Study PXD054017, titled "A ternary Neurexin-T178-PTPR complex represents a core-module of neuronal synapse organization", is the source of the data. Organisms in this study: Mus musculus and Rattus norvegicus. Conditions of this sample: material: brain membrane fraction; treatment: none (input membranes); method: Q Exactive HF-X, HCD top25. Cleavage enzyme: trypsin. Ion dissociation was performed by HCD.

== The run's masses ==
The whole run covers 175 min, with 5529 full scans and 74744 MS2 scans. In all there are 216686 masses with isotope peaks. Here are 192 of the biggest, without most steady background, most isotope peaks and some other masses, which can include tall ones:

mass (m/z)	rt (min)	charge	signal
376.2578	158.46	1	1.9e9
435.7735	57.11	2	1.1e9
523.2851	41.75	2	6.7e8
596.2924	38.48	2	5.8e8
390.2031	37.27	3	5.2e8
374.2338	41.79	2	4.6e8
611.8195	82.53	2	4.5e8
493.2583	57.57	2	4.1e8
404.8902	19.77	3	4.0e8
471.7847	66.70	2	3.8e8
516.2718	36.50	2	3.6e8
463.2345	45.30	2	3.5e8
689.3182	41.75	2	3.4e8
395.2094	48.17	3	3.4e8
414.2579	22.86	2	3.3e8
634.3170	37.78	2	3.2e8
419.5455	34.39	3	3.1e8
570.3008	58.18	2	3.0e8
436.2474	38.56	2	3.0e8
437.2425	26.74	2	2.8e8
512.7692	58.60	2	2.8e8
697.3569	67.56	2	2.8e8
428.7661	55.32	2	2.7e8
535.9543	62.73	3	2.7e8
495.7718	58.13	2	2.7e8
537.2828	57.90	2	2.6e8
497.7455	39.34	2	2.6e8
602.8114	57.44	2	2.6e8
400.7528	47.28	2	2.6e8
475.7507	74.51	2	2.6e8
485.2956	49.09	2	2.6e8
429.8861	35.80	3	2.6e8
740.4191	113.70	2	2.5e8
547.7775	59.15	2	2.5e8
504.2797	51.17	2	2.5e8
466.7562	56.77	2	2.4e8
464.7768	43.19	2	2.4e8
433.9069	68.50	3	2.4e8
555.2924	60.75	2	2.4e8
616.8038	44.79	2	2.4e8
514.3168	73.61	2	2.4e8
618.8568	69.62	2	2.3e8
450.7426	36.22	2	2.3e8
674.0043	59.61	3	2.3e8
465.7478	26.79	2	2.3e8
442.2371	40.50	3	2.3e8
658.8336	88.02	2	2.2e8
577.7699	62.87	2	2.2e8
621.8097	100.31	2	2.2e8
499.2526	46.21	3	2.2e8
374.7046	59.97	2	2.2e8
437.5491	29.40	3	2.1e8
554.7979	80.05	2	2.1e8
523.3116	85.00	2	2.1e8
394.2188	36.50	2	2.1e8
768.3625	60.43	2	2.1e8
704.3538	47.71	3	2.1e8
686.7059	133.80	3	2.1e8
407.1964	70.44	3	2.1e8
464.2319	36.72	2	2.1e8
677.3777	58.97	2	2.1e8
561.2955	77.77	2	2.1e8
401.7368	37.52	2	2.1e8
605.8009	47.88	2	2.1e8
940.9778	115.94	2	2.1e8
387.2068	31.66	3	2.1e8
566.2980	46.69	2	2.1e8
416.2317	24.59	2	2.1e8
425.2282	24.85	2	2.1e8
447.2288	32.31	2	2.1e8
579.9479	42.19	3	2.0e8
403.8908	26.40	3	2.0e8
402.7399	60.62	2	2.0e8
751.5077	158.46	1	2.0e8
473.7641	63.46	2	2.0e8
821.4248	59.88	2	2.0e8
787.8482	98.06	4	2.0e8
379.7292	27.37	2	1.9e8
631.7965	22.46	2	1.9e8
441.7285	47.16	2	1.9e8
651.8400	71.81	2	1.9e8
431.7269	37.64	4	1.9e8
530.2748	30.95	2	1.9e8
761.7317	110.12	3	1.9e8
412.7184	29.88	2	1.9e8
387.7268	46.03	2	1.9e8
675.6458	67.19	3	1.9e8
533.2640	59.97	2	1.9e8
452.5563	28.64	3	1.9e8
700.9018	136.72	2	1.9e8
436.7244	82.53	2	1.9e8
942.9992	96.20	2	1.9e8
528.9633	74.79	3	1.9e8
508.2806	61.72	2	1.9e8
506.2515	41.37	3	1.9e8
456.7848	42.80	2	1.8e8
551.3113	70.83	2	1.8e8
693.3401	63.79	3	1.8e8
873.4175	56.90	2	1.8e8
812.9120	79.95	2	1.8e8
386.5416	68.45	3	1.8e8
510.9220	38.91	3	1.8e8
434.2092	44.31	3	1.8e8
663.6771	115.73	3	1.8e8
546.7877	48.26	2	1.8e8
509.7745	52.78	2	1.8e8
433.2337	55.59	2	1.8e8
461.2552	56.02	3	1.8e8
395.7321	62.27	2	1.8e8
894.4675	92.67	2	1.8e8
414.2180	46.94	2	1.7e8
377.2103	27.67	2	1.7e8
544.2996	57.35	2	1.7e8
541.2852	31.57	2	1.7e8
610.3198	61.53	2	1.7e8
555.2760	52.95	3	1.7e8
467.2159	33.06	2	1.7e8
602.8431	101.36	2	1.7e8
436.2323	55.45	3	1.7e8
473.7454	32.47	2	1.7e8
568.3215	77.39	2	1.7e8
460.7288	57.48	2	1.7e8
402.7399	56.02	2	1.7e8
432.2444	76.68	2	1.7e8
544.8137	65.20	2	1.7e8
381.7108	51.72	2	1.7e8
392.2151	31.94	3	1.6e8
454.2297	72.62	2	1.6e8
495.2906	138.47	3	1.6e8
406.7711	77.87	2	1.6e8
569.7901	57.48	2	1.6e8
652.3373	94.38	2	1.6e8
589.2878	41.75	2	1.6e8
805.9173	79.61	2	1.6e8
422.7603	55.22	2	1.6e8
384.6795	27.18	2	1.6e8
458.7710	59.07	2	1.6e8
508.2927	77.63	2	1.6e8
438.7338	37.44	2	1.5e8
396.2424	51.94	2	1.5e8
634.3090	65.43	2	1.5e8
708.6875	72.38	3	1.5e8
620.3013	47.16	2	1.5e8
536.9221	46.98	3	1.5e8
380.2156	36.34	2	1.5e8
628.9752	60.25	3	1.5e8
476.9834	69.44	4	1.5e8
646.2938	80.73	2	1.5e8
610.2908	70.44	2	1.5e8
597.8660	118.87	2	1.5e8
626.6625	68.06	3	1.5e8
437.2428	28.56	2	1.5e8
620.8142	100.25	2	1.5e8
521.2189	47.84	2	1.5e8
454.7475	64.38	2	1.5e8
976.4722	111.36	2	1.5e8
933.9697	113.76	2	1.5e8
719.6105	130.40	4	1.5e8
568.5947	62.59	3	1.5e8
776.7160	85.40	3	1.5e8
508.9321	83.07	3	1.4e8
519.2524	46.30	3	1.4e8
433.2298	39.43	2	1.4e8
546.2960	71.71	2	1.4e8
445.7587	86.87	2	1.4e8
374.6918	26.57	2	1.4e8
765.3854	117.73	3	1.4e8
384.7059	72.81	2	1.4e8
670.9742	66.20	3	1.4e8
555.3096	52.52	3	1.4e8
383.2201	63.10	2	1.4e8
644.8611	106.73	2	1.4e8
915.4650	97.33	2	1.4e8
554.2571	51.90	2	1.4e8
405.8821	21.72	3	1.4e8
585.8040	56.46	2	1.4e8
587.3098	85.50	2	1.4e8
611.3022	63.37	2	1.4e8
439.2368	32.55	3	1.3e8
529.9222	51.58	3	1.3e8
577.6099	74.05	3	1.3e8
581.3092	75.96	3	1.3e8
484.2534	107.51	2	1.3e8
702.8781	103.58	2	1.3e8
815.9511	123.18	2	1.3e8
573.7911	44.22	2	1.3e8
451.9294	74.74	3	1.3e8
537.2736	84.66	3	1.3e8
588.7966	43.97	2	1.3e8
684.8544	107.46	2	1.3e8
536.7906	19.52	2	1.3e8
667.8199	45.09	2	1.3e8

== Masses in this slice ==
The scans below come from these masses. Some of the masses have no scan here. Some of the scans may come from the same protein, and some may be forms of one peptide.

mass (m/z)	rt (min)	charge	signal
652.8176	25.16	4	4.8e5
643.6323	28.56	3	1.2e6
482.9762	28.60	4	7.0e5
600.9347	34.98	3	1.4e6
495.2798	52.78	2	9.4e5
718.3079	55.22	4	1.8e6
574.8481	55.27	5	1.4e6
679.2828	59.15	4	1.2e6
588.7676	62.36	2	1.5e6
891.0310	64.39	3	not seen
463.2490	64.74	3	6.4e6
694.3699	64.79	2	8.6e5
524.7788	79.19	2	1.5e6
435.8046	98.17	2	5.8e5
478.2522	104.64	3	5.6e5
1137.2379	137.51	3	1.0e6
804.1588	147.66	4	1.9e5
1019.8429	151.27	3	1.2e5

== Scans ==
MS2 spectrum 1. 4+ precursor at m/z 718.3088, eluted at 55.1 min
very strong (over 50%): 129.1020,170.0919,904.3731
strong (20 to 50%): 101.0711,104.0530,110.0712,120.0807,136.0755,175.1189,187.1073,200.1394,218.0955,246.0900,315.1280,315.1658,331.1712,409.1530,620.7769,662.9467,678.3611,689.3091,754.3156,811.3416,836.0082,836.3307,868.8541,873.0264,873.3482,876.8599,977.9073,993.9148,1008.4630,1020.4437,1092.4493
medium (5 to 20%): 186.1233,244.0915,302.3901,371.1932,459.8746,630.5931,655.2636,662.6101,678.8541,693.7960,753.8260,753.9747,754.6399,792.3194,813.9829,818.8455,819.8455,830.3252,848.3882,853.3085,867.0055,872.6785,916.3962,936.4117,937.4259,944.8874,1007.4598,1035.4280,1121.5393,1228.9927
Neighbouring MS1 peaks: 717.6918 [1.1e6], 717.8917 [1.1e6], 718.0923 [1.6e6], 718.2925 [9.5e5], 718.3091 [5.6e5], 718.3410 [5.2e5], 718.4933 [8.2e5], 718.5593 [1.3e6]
Top candidate: AKDVGSENDFADDEHSTFEDNESRR (prob. 0.99)
Assignments:
110.0712 → imm H
120.0807 → imm F
175.1189 → y1
200.1394 → b2
315.1658 → b3
331.1712 → y5^2
459.8746 → y11^3
620.7769 → y10^2
689.3091 → y11^2
753.8260 → y12^2
811.3416 → y13^2
868.8541 → y14^2
904.3731 → y15^2
916.3962 → b9
977.9073 → y16^2
1035.4280 → y17^2
1092.4493 → y18^2
1228.9927 → y21^2

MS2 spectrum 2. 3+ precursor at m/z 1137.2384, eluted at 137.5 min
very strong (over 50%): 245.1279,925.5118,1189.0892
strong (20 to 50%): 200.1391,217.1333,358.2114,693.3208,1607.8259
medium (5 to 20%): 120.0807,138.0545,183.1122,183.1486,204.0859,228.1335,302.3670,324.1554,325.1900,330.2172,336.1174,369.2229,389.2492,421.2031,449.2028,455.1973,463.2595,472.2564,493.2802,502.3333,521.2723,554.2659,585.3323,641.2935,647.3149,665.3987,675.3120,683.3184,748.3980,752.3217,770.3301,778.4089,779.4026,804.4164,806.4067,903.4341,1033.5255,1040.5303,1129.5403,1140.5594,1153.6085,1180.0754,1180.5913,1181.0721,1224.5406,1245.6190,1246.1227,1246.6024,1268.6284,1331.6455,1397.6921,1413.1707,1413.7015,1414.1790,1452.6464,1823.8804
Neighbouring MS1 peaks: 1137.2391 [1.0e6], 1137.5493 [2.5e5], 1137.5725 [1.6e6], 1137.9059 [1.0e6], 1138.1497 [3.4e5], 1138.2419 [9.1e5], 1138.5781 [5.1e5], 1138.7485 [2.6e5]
Top candidate: NLPFIYGDIPPEMVSEPLEDLDPYYINKK (prob. 0.99)
Assignments:
120.0807 → imm F
200.1391 → a2
217.1333 → internal-PF-CO
228.1335 → b2
245.1279 → internal-PF
324.1554 → internal-PPE
325.1900 → b3
336.1174 → internal-YGD
358.2114 → internal-LPF
389.2492 → y3
449.2028 → internal-IYGD
455.1973 → internal-PPEM
463.2595 → y7^2
472.2564 → b4
502.3333 → y4
521.2723 → internal-PFIY
554.2659 → internal-YYIN
585.3323 → b5
641.2935 → internal-PPEMVS
665.3987 → y5
683.3184 → internal-PLEDLD
693.3208 → internal-PFIYGD
748.3980 → b6
779.4026 → internal-PYYINK
804.4164 → y13^2
903.4341 → b8-NH3
925.5118 → y7
1033.5255 → b9
1040.5303 → y8
1140.5594 → y19^2
1153.6085 → y9
1180.0754 → y20-H2O^2
1180.5913 → y20-NH3^2
1189.0892 → y20^2
1245.6190 → y21^2
1246.1227 → y21^2 isotope
1268.6284 → y10
1331.6455 → y23^2
1397.6921 → y11
1413.1707 → y24^2
1607.8259 → y13
1823.8804 → y15

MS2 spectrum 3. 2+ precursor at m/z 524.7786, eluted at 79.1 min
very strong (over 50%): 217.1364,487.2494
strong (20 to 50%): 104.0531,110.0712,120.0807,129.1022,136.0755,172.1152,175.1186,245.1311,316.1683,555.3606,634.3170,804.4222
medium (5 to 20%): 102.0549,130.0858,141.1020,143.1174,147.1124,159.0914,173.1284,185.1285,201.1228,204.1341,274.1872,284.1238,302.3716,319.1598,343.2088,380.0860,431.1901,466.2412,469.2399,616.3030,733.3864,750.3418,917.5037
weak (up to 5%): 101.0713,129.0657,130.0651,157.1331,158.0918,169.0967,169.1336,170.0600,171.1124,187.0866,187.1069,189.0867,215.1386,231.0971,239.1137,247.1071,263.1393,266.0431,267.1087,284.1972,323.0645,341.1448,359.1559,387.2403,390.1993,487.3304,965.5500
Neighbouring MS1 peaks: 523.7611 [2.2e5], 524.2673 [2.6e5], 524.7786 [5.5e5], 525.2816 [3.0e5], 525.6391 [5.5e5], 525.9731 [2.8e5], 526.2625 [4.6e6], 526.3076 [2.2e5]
Top candidate: MLAVFPAN[+0.9840]GK (prob. 0.99)
Assignments:
104.0531 → imm M
120.0807 → imm F
129.1022 → y1-H2O
130.0858 → y1-NH3
141.1020 → internal-PA-CO
143.1174 → internal-AV-CO
147.1124 → y1
157.1331 → internal-LA-CO
169.0967 → internal-PA
171.1124 → internal-AV
185.1285 → internal-LA
187.1069 → y2-NH3
204.1341 → y2
217.1364 → a2
245.1311 → b2
284.1238 → internal-PAN[+0.9840]
284.1972 → internal-LAV
316.1683 → b3
319.1598 → y3
341.1448 → internal-PAN[+0.9840]G
390.1993 → y4
431.1901 → internal-FPAN[+0.9840]
487.2494 → y5
634.3170 → y6
733.3864 → y7
804.4222 → y8
917.5037 → y9

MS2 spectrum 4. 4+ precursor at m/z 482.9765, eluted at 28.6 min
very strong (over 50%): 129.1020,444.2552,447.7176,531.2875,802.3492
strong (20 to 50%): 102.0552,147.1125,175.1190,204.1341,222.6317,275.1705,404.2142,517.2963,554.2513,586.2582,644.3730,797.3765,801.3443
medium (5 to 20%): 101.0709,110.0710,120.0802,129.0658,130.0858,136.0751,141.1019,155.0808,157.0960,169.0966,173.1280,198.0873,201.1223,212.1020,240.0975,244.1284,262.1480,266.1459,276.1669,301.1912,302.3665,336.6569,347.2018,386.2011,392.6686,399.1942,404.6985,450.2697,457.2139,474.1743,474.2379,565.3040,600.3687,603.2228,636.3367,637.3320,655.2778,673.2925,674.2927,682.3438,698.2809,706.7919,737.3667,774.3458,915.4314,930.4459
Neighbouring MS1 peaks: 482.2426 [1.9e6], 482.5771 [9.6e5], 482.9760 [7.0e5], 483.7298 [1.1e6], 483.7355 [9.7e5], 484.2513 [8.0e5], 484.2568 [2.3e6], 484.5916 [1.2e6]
Top candidate: KDDDENGPKPNSDLEAGK (prob. 0.99)
Assignments:
102.0552 → imm E
129.1020 → y1-H2O
130.0858 → y1-NH3
147.1125 → y1
204.1341 → y2
244.1284 → b2
275.1705 → y3
386.2011 → y4-H2O
404.2142 → y4
457.2139 → y9-NH3^2
517.2963 → y5
603.2228 → b5
698.2809 → b13-NH3^2
706.7919 → b13^2
930.4459 → y9
Looks chimeric with: ARNDESQLSPATR/3 at m/z 482.24, with y1 175.1190, y2 276.1669, y3 347.2018, y4 444.2552, y5 531.2875, b5 586.2582, y6 644.3730, b6 673.2925, b7 801.3443

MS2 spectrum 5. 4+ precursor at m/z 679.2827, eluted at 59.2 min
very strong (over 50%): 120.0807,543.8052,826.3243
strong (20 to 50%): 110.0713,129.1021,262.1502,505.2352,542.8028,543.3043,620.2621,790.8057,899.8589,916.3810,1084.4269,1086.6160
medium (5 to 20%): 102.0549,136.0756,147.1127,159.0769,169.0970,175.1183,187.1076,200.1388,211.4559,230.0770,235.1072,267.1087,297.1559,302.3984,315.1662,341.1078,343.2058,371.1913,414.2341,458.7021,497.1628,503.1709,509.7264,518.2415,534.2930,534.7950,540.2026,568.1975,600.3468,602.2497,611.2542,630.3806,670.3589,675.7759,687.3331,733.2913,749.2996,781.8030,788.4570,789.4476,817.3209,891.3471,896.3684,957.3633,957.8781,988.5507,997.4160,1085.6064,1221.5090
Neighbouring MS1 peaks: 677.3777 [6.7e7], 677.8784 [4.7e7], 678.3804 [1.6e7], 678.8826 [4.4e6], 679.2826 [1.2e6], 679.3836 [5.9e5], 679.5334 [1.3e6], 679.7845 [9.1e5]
Compared with scan 1, the neutral mass is about 156.10 Da lighter. Shared peaks include that scan's b2, b3 and y1. Shifted by that mass, divided by the ion's charge: that scan's y11^2 to 611.2542 (y10^2 here), y12^2 to 675.7759 (y11^2 here), y13^2 to 733.2913 (y12^2 here), y14^2 to 790.8057 (y13^2 here), y15^2 to 826.3243 (y14^2 here).
Top candidate: AKDVGSENDFADDEHSTFEDNESR (prob. 0.99)
Assignments:
102.0549 → imm E
110.0713 → imm H
120.0807 → imm F
175.1183 → y1
200.1388 → b2
230.0770 → internal-ND
262.1502 → y2
267.1087 → internal-EH
297.1559 → b3-H2O
315.1662 → b3
414.2341 → b4
458.7021 → b9^2
497.1628 → internal-DDEH
505.2352 → y4
602.2497 → y5-H2O
611.2542 → y10^2
620.2621 → y5
675.7759 → y11^2
687.3331 → b7
733.2913 → y12^2
749.2996 → y6
781.8030 → y13-H2O^2
790.8057 → y13^2
817.3209 → y14-H2O^2
826.3243 → y14^2
891.3471 → y15-NH3^2
896.3684 → y7
899.8589 → y15^2
957.3633 → y16^2
957.8781 → y16^2 isotope
997.4160 → y8
1221.5090 → y10

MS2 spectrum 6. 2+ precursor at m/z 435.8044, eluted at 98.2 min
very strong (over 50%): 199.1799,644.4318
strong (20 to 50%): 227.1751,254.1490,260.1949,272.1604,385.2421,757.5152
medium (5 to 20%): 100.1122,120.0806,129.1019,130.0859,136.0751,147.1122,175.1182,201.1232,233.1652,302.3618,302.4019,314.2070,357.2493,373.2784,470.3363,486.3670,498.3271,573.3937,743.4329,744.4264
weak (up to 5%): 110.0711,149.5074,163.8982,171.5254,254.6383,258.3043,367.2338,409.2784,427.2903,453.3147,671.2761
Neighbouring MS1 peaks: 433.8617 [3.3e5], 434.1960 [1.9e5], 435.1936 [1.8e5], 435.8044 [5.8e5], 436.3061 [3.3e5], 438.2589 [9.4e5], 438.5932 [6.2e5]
Top candidate: LLASLLIK (prob. 0.85); else LLASILLK (prob. 0.10)
I/L variants: identical fragment masses.
Assignments (first sequence):
129.1019 → y1-H2O
130.0859 → y1-NH3
147.1122 → y1
199.1799 → a2
201.1232 → internal-SL
227.1751 → b2
254.1490 → internal-LAS-H2O
260.1949 → y2
272.1604 → internal-LAS
314.2070 → y6-NH3^2
357.2493 → a4
367.2338 → b4-H2O
373.2784 → y3
385.2421 → b4
427.2903 → p-NH3^2
470.3363 → a5
486.3670 → y4
498.3271 → b5
573.3937 → y5
644.4318 → y6
757.5152 → y7

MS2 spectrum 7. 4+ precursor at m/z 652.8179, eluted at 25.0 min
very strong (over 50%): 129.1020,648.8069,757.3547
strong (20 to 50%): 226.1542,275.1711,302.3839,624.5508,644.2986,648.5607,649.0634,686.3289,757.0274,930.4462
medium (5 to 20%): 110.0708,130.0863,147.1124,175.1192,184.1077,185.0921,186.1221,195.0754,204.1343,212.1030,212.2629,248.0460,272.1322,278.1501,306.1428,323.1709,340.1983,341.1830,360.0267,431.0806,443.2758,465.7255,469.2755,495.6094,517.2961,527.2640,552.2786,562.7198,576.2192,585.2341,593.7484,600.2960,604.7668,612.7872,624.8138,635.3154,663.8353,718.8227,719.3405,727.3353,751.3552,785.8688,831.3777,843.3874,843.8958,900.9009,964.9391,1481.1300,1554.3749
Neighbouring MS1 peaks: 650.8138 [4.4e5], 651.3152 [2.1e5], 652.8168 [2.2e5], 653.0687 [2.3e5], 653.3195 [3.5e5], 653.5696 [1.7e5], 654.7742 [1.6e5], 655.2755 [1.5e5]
Compared with scan 4, the neutral mass is about 679.37 Da heavier. Shared peaks include scan 4's y1, y2, y3, y5 and y9.
Top candidate: NPKPDKKDDDENGPKPNSDLEAGK (prob. 0.99)
Assignments:
129.1020 → y1-H2O
130.0863 → y1-NH3
147.1124 → y1
184.1077 → a2
186.1221 → y2-H2O
195.0754 → b2-NH3
204.1343 → y2
212.1030 → b2
275.1711 → y3
323.1709 → b3-NH3
340.1983 → b3
341.1830 → internal-KPD
465.7255 → y9^2
469.2755 → internal-KPDK
517.2961 → y5
552.2786 → b5
648.5607 → p-NH3^4
648.8069 → p-NH3^4 isotope
649.0634 → p-NH3^4 2nd isotope
663.8353 → y13^2
686.3289 → y19^3
718.8227 → b13-NH3^2
727.3353 → b13^2
757.0274 → y21^3
757.3547 → y21^3 isotope
785.8688 → y15^2
831.3777 → b15-NH3^2
843.3874 → y16^2
843.8958 → y16^2 isotope
900.9009 → y17^2
930.4462 → y9
964.9391 → y18^2

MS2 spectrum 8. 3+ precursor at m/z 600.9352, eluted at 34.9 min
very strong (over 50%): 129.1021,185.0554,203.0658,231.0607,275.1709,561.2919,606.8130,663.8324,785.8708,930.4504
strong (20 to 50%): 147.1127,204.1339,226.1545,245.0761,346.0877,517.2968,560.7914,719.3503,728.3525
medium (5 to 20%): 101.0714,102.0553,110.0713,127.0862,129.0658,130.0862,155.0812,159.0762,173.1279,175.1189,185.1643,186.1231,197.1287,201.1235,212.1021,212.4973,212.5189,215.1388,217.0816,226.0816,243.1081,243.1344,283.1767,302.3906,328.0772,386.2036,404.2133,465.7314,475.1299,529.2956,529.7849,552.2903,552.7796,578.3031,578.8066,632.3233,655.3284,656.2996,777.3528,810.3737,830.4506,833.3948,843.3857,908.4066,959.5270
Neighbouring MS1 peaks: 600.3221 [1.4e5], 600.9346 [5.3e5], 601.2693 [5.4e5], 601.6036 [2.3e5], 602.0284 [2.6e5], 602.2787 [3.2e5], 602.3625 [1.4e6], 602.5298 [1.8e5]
Against scan 4, the neutral mass is about 128.09 Da lighter. Recurring here: scan 4's y1, y2, y3, y4, y5 and y9. Moved by the same mass: that scan's b5 to 475.1299 (b4 here).
Top candidate: DDDENGPKPNSDLEAGK (prob. 0.99)
Assignments:
101.0714 → internal-AG-CO
102.0553 → imm E
127.0862 → internal-GP-CO
129.0658 → internal-AG
129.1021 → y1-H2O
130.0862 → y1-NH3
147.1127 → y1
155.0812 → internal-GP
186.1231 → y2-H2O
203.0658 → a2
204.1339 → y2
212.1021 → internal-PN
215.1388 → internal-LE-CO
217.0816 → internal-DE-CO
226.1545 → internal-PK
231.0607 → b2
243.1344 → internal-LE
245.0761 → internal-DE
275.1709 → y3
283.1767 → internal-GPK
328.0772 → b3-H2O
346.0877 → b3
386.2036 → y4-H2O
404.2133 → y4
465.7314 → y9^2
475.1299 → b4
517.2968 → y5
578.3031 → y11^2
578.8066 → y11^2 isotope
606.8130 → y12^2
632.3233 → y6
663.8324 → y13^2
719.3503 → y7
728.3525 → y14^2
777.3528 → y15-NH3^2
785.8708 → y15^2
833.3948 → y8
843.3857 → y16^2
930.4504 → y9

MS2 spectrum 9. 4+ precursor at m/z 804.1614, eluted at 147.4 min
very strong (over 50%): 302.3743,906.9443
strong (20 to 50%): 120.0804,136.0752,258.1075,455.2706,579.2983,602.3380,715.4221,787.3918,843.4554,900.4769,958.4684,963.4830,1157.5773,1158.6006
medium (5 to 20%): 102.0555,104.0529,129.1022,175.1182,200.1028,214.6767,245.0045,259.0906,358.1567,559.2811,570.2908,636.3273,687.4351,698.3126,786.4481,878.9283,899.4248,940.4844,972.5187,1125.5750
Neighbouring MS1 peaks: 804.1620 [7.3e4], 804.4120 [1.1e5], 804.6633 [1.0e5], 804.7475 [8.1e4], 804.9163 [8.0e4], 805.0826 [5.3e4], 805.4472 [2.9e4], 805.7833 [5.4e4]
Top candidate: RGIQFLQEQGMLGAAVEDIAQFLHQEER (prob. 0.90)
Assignments:
102.0555 → imm E
104.0529 → imm M
120.0804 → imm F
175.1182 → y1
200.1028 → internal-AQ
258.1075 → internal-QE
259.0906 → internal-EE
358.1567 → internal-EDI
455.2706 → b4
570.2908 → b10-H2O^2
579.2983 → b10^2
602.3380 → b5
687.4351 → a6
698.3126 → y5
715.4221 → b6
906.9443 → y16^2
958.4684 → y7
963.4830 → y17^2
972.5187 → b8

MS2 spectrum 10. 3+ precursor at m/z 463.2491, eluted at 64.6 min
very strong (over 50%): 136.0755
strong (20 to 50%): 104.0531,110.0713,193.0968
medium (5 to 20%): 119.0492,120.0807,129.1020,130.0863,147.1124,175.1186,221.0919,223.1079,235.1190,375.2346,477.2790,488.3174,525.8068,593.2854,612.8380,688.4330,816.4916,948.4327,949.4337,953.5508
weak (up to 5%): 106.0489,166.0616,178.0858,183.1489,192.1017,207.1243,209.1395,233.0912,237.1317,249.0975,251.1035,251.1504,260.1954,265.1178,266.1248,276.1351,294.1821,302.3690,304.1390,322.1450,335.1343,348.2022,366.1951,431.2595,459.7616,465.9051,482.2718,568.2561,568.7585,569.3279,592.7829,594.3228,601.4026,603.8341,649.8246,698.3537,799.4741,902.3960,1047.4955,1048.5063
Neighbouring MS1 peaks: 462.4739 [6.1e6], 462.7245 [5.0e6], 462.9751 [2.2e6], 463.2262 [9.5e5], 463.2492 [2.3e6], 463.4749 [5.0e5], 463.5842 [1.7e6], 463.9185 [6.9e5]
Top candidate: YSSPHQSLLSIR (prob. 0.99)
Assignments:
110.0713 → imm H
136.0755 → imm Y
175.1186 → y1
207.1243 → internal-PH-CO
223.1079 → a2
233.0912 → b2-H2O
235.1190 → internal-PH
251.1035 → b2
266.1248 → internal-HQ
304.1390 → internal-SPH-H2O
322.1450 → internal-SPH
375.2346 → y3
477.2790 → y8^2
488.3174 → y4
525.8068 → y9^2
601.4026 → y5
603.8341 → y11-H2O^2
612.8380 → y11^2
688.4330 → y6
816.4916 → y7
953.5508 → y8
Looks chimeric with: MGYTPLHVGC[+57.0215]HYGNIK/4 at m/z 462.47, with y1 147.1124, y2 260.1954, y4 431.2595, y5 594.3228, y8 948.4327, y9 1047.4955

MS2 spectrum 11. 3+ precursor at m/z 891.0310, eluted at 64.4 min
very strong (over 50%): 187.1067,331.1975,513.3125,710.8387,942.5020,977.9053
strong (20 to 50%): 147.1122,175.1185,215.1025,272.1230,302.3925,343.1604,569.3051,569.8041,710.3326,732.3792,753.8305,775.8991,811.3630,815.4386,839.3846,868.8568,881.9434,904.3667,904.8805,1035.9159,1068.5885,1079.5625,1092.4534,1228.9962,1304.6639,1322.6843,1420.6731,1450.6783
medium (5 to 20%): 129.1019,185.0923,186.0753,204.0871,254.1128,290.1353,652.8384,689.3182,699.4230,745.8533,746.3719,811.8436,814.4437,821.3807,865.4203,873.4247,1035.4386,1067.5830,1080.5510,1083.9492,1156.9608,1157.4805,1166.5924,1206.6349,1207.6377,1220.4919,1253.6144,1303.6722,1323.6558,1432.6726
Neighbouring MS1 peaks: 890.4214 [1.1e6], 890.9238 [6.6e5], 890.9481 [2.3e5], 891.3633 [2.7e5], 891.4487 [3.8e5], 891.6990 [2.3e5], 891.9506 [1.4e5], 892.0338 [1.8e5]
Against scan 1, this peptide measures about 199.13 Da lighter. The peaks in common include that scan's y11^2, y12^2, y14^2, y15^2, y16^2, y17^2, y18^2 and y21^2.
Top candidate: DVGSENDFADDEHSTFEDNESRR (prob. 0.99)
Assignments:
175.1185 → y1
187.1067 → a2
215.1025 → b2
254.1128 → b3-H2O
272.1230 → b3
689.3182 → y11^2
753.8305 → y12^2
811.3630 → y13^2
868.8568 → y14^2
904.3667 → y15^2
904.8805 → y15^2 isotope
977.9053 → y16^2
1035.4386 → y17^2
1083.9492 → y18-NH3^2
1092.4534 → y18^2
1156.9608 → y19^2
1157.4805 → y19^2 isotope
1220.4919 → y21-NH3^2
1228.9962 → y21^2

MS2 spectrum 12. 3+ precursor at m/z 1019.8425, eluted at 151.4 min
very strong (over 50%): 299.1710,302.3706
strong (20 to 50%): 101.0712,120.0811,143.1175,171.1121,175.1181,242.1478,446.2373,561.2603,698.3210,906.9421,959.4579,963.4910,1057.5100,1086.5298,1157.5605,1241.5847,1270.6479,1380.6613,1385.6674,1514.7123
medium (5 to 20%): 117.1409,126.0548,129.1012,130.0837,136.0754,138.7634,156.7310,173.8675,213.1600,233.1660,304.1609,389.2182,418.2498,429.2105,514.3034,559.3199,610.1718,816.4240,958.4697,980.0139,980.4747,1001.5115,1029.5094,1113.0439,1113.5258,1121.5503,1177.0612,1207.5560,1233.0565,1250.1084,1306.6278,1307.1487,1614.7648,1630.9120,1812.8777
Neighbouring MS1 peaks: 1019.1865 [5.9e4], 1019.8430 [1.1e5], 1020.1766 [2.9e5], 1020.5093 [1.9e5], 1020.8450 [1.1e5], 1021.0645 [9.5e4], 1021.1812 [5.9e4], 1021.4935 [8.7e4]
Against scan 9, the neutral mass is about 156.11 Da lighter. Shared peaks include scan 9's y1, y5, y7, y16^2 and y17^2. Moved by the same mass: scan 9's b5 to 446.2373 (b4 here), b6 to 559.3199 (b5 here), b8 to 816.4240 (b7 here).
Top candidate: GIQFLQEQGMLGAAVEDIAQFLHQEER (prob. 0.99)
Assignments:
101.0712 → imm Q
120.0811 → imm F
143.1175 → a2
171.1121 → b2
175.1181 → y1
242.1478 → internal-IQ
299.1710 → b3
304.1609 → y2
389.2182 → internal-IQF
418.2498 → a4
429.2105 → b4-NH3
446.2373 → b4
559.3199 → b5
561.2603 → y4
698.3210 → y5
816.4240 → b7
906.9421 → y16^2
958.4697 → y7
963.4910 → y17^2
1001.5115 → b9
1057.5100 → y19^2
1086.5298 → y8
1113.0439 → y20-NH3^2
1121.5503 → y20^2
1157.5605 → y9
1177.0612 → y21-H2O^2
1241.5847 → y22-NH3^2
1250.1084 → y22^2
1270.6479 → y10
1306.6278 → y23^2
1307.1487 → y23^2 isotope
1385.6674 → y11
1514.7123 → y12
1812.8777 → y16

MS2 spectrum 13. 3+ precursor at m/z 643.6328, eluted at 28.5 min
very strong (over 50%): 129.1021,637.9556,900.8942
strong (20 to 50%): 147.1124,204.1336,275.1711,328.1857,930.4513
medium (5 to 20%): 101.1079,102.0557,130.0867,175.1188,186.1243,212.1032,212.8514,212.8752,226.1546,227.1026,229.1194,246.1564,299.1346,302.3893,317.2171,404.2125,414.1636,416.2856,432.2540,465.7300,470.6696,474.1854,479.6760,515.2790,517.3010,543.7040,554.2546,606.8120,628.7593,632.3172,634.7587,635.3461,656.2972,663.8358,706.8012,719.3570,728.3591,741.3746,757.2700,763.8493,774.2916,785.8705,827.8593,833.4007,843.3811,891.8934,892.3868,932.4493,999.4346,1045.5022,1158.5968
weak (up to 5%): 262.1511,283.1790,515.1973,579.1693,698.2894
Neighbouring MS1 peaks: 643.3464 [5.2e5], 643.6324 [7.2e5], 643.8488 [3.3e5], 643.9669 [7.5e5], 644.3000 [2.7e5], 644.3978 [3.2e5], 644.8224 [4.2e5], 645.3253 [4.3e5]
Same neutral mass as scan 4, at another charge and at about the same time. Shared peaks include scan 4's b13^2, y1, y2, y3, y4, y5 and y9.
Top candidate: KDDDENGPKPNSDLEAGK (prob. 0.99)
Assignments:
101.1079 → a1
102.0557 → imm E
129.1021 → y1-H2O
130.0867 → y1-NH3
147.1124 → y1
186.1243 → y2-H2O
204.1336 → y2
212.1032 → internal-PN
226.1546 → internal-PK
227.1026 → b2-NH3
229.1194 → internal-DL
275.1711 → y3
283.1790 → internal-GPK
299.1346 → internal-PNS
404.2125 → y4
414.1636 → internal-PNSD
465.7300 → y9^2
474.1854 → b4
517.3010 → y5
606.8120 → y12^2
632.3172 → y6
637.9556 → p-NH3^3
656.2972 → internal-PNSDLE
663.8358 → y13^2
698.2894 → b13-NH3^2
706.8012 → b13^2
719.3570 → y7
728.3591 → y14^2
757.2700 → b7-NH3
774.2916 → b7
785.8705 → y15^2
827.8593 → b15^2
833.4007 → y8
843.3811 → y16^2
891.8934 → b17^2
892.3868 → y17-NH3^2
900.8942 → y17^2
930.4513 → y9
999.4346 → b9

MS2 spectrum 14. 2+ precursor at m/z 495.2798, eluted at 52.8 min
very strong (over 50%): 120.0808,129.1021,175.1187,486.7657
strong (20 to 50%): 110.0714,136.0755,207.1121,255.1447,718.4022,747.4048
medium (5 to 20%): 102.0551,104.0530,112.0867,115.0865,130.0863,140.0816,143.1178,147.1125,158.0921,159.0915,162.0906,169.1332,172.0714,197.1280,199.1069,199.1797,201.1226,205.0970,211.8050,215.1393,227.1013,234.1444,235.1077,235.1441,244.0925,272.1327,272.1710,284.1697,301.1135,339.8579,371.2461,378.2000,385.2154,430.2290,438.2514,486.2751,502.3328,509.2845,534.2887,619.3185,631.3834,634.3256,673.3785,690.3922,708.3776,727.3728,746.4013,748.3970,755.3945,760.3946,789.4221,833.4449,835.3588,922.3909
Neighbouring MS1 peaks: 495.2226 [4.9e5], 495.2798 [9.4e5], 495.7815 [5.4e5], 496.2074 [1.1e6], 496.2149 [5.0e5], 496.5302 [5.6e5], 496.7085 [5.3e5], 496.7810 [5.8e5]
Top candidate: RDSLFVPR (prob. 0.99)
Assignments:
112.0867 → imm R-NH3
120.0808 → imm F
158.0921 → y1-NH3
175.1187 → y1
255.1447 → y2-NH3
272.1327 → b2
272.1710 → y2
371.2461 → y3
486.2751 → p-H2O^2
486.7657 → p-NH3^2
619.3185 → b5
631.3834 → y5
690.3922 → a6
718.4022 → b6
833.4449 → y7

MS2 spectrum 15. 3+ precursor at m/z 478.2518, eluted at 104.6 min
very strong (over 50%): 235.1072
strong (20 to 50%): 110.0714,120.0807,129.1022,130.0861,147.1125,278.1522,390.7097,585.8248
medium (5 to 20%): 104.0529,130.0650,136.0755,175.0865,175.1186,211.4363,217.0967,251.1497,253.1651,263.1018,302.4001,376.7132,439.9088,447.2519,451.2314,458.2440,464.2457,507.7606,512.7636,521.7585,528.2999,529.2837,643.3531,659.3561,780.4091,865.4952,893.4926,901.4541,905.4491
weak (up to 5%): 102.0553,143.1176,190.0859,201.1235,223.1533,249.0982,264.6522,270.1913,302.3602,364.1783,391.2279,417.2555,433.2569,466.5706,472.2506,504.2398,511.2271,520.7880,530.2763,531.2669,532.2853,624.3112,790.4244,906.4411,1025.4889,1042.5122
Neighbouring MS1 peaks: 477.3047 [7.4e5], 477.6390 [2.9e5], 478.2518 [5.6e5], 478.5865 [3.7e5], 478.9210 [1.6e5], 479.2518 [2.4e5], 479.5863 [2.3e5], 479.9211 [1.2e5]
Top candidate: DFLRPFEHIMK (prob. 0.95)
Assignments:
102.0553 → imm E
104.0529 → imm M
110.0714 → imm H
120.0807 → imm F
129.1022 → y1-H2O
130.0861 → y1-NH3
147.1125 → y1
223.1533 → internal-HI-CO
235.1072 → a2
251.1497 → internal-HI
263.1018 → b2
264.6522 → y4^2
270.1913 → internal-LR
278.1522 → y2
417.2555 → internal-FLR
439.9088 → y10^3
451.2314 → y7^2
472.2506 → p-H2O^3
511.2271 → internal-PFEH
521.7585 → b8^2
528.2999 → y4
529.2837 → y8^2
530.2763 → internal-RPFE
532.2853 → b4
585.8248 → y9^2
624.3112 → internal-PFEHI
659.3561 → y10^2
901.4541 → y7
905.4491 → b7
906.4411 → b7 isotope
1025.4889 → b8-NH3
1042.5122 → b8

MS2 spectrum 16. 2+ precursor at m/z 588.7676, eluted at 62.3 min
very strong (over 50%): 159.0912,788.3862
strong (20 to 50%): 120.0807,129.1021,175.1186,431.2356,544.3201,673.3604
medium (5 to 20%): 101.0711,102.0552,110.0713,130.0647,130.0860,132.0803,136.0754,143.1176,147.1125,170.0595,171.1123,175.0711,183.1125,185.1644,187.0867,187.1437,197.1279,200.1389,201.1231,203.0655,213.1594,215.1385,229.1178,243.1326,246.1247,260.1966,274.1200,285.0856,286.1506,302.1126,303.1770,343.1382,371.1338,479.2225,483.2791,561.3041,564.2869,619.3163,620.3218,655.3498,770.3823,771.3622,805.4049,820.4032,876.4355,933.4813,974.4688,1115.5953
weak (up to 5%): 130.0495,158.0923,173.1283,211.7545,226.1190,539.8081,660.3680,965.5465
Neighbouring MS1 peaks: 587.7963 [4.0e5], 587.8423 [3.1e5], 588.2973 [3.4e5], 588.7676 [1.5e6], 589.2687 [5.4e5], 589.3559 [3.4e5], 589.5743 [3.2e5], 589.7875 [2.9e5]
Top candidate: DSWDEIQQR (prob. 0.99)
Assignments:
101.0711 → imm Q
102.0552 → imm E
158.0923 → y1-NH3
159.0912 → imm W
175.0711 → a2
175.1186 → y1
203.0655 → b2
215.1385 → internal-EI-CO
243.1326 → internal-EI
246.1247 → internal-SW-CO
274.1200 → internal-SW
286.1506 → y2-NH3
302.1126 → internal-WD
303.1770 → y2
371.1338 → b3-H2O
431.2356 → y3
479.2225 → y7-NH3^2
544.3201 → y4
655.3498 → y5-H2O
673.3604 → y5
770.3823 → y6-H2O
771.3622 → y6-NH3
788.3862 → y6
974.4688 → y7

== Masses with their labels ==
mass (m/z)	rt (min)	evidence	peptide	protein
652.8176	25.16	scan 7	NPKPDKKDDDENGPKPNSDLEAGK	Scn1a
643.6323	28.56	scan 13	KDDDENGPKPNSDLEAGK	Scn1a
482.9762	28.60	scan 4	KDDDENGPKPNSDLEAGK	Scn1a
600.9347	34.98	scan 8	DDDENGPKPNSDLEAGK	Scn1a
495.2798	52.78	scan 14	RDSLFVPR	Scn1a
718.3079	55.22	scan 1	AKDVGSENDFADDEHSTFEDNESRR	Scn1a
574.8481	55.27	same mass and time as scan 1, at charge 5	AKDVGSENDFADDEHSTFEDNESRR	Scn1a
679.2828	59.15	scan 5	AKDVGSENDFADDEHSTFEDNESR	Scn1a
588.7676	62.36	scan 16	DSWDEIQQR	Arfgef2
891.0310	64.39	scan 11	DVGSENDFADDEHSTFEDNESRR	Scn1a
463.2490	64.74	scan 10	YSSPHQSLLSIR	Scn1a
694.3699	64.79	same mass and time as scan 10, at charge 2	YSSPHQSLLSIR	Scn1a
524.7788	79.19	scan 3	MLAVFPAN[+0.9840]GK	Scn1a
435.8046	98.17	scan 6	LLASLLIK	Arfgef2 (or a close relative)
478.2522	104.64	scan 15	DFLRPFEHIMK	Arfgef2 (or a close relative)
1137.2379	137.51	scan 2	NLPFIYGDIPPEMVSEPLEDLDPYYINKK	Scn1a
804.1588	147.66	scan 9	RGIQFLQEQGMLGAAVEDIAQFLHQEER	Arfgef2
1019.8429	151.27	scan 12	GIQFLQEQGMLGAAVEDIAQFLHQEER	Arfgef2

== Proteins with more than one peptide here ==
- Scans 1, 2, 3, 4, 5, 7, 8, 10, 11, 13 and 14: 10 peptides of Sodium channel protein type 1 subunit alpha (Scn1a, A2APX8). These scans cover residues 36-88, 549-560, 581-612 and 631-640 of its 2009 residues.
- Scans 6, 9, 12, 15 and 16: 5 peptides of Brefeldin A-inhibited guanine nucleotide-exchange protein 2 (Arfgef2, A2A5R2). These scans cover residues 667-694, 1189-1199, 1552-1559 and 1684-1692 of its 1792 residues. 2 of the peptides could also come from a close relative.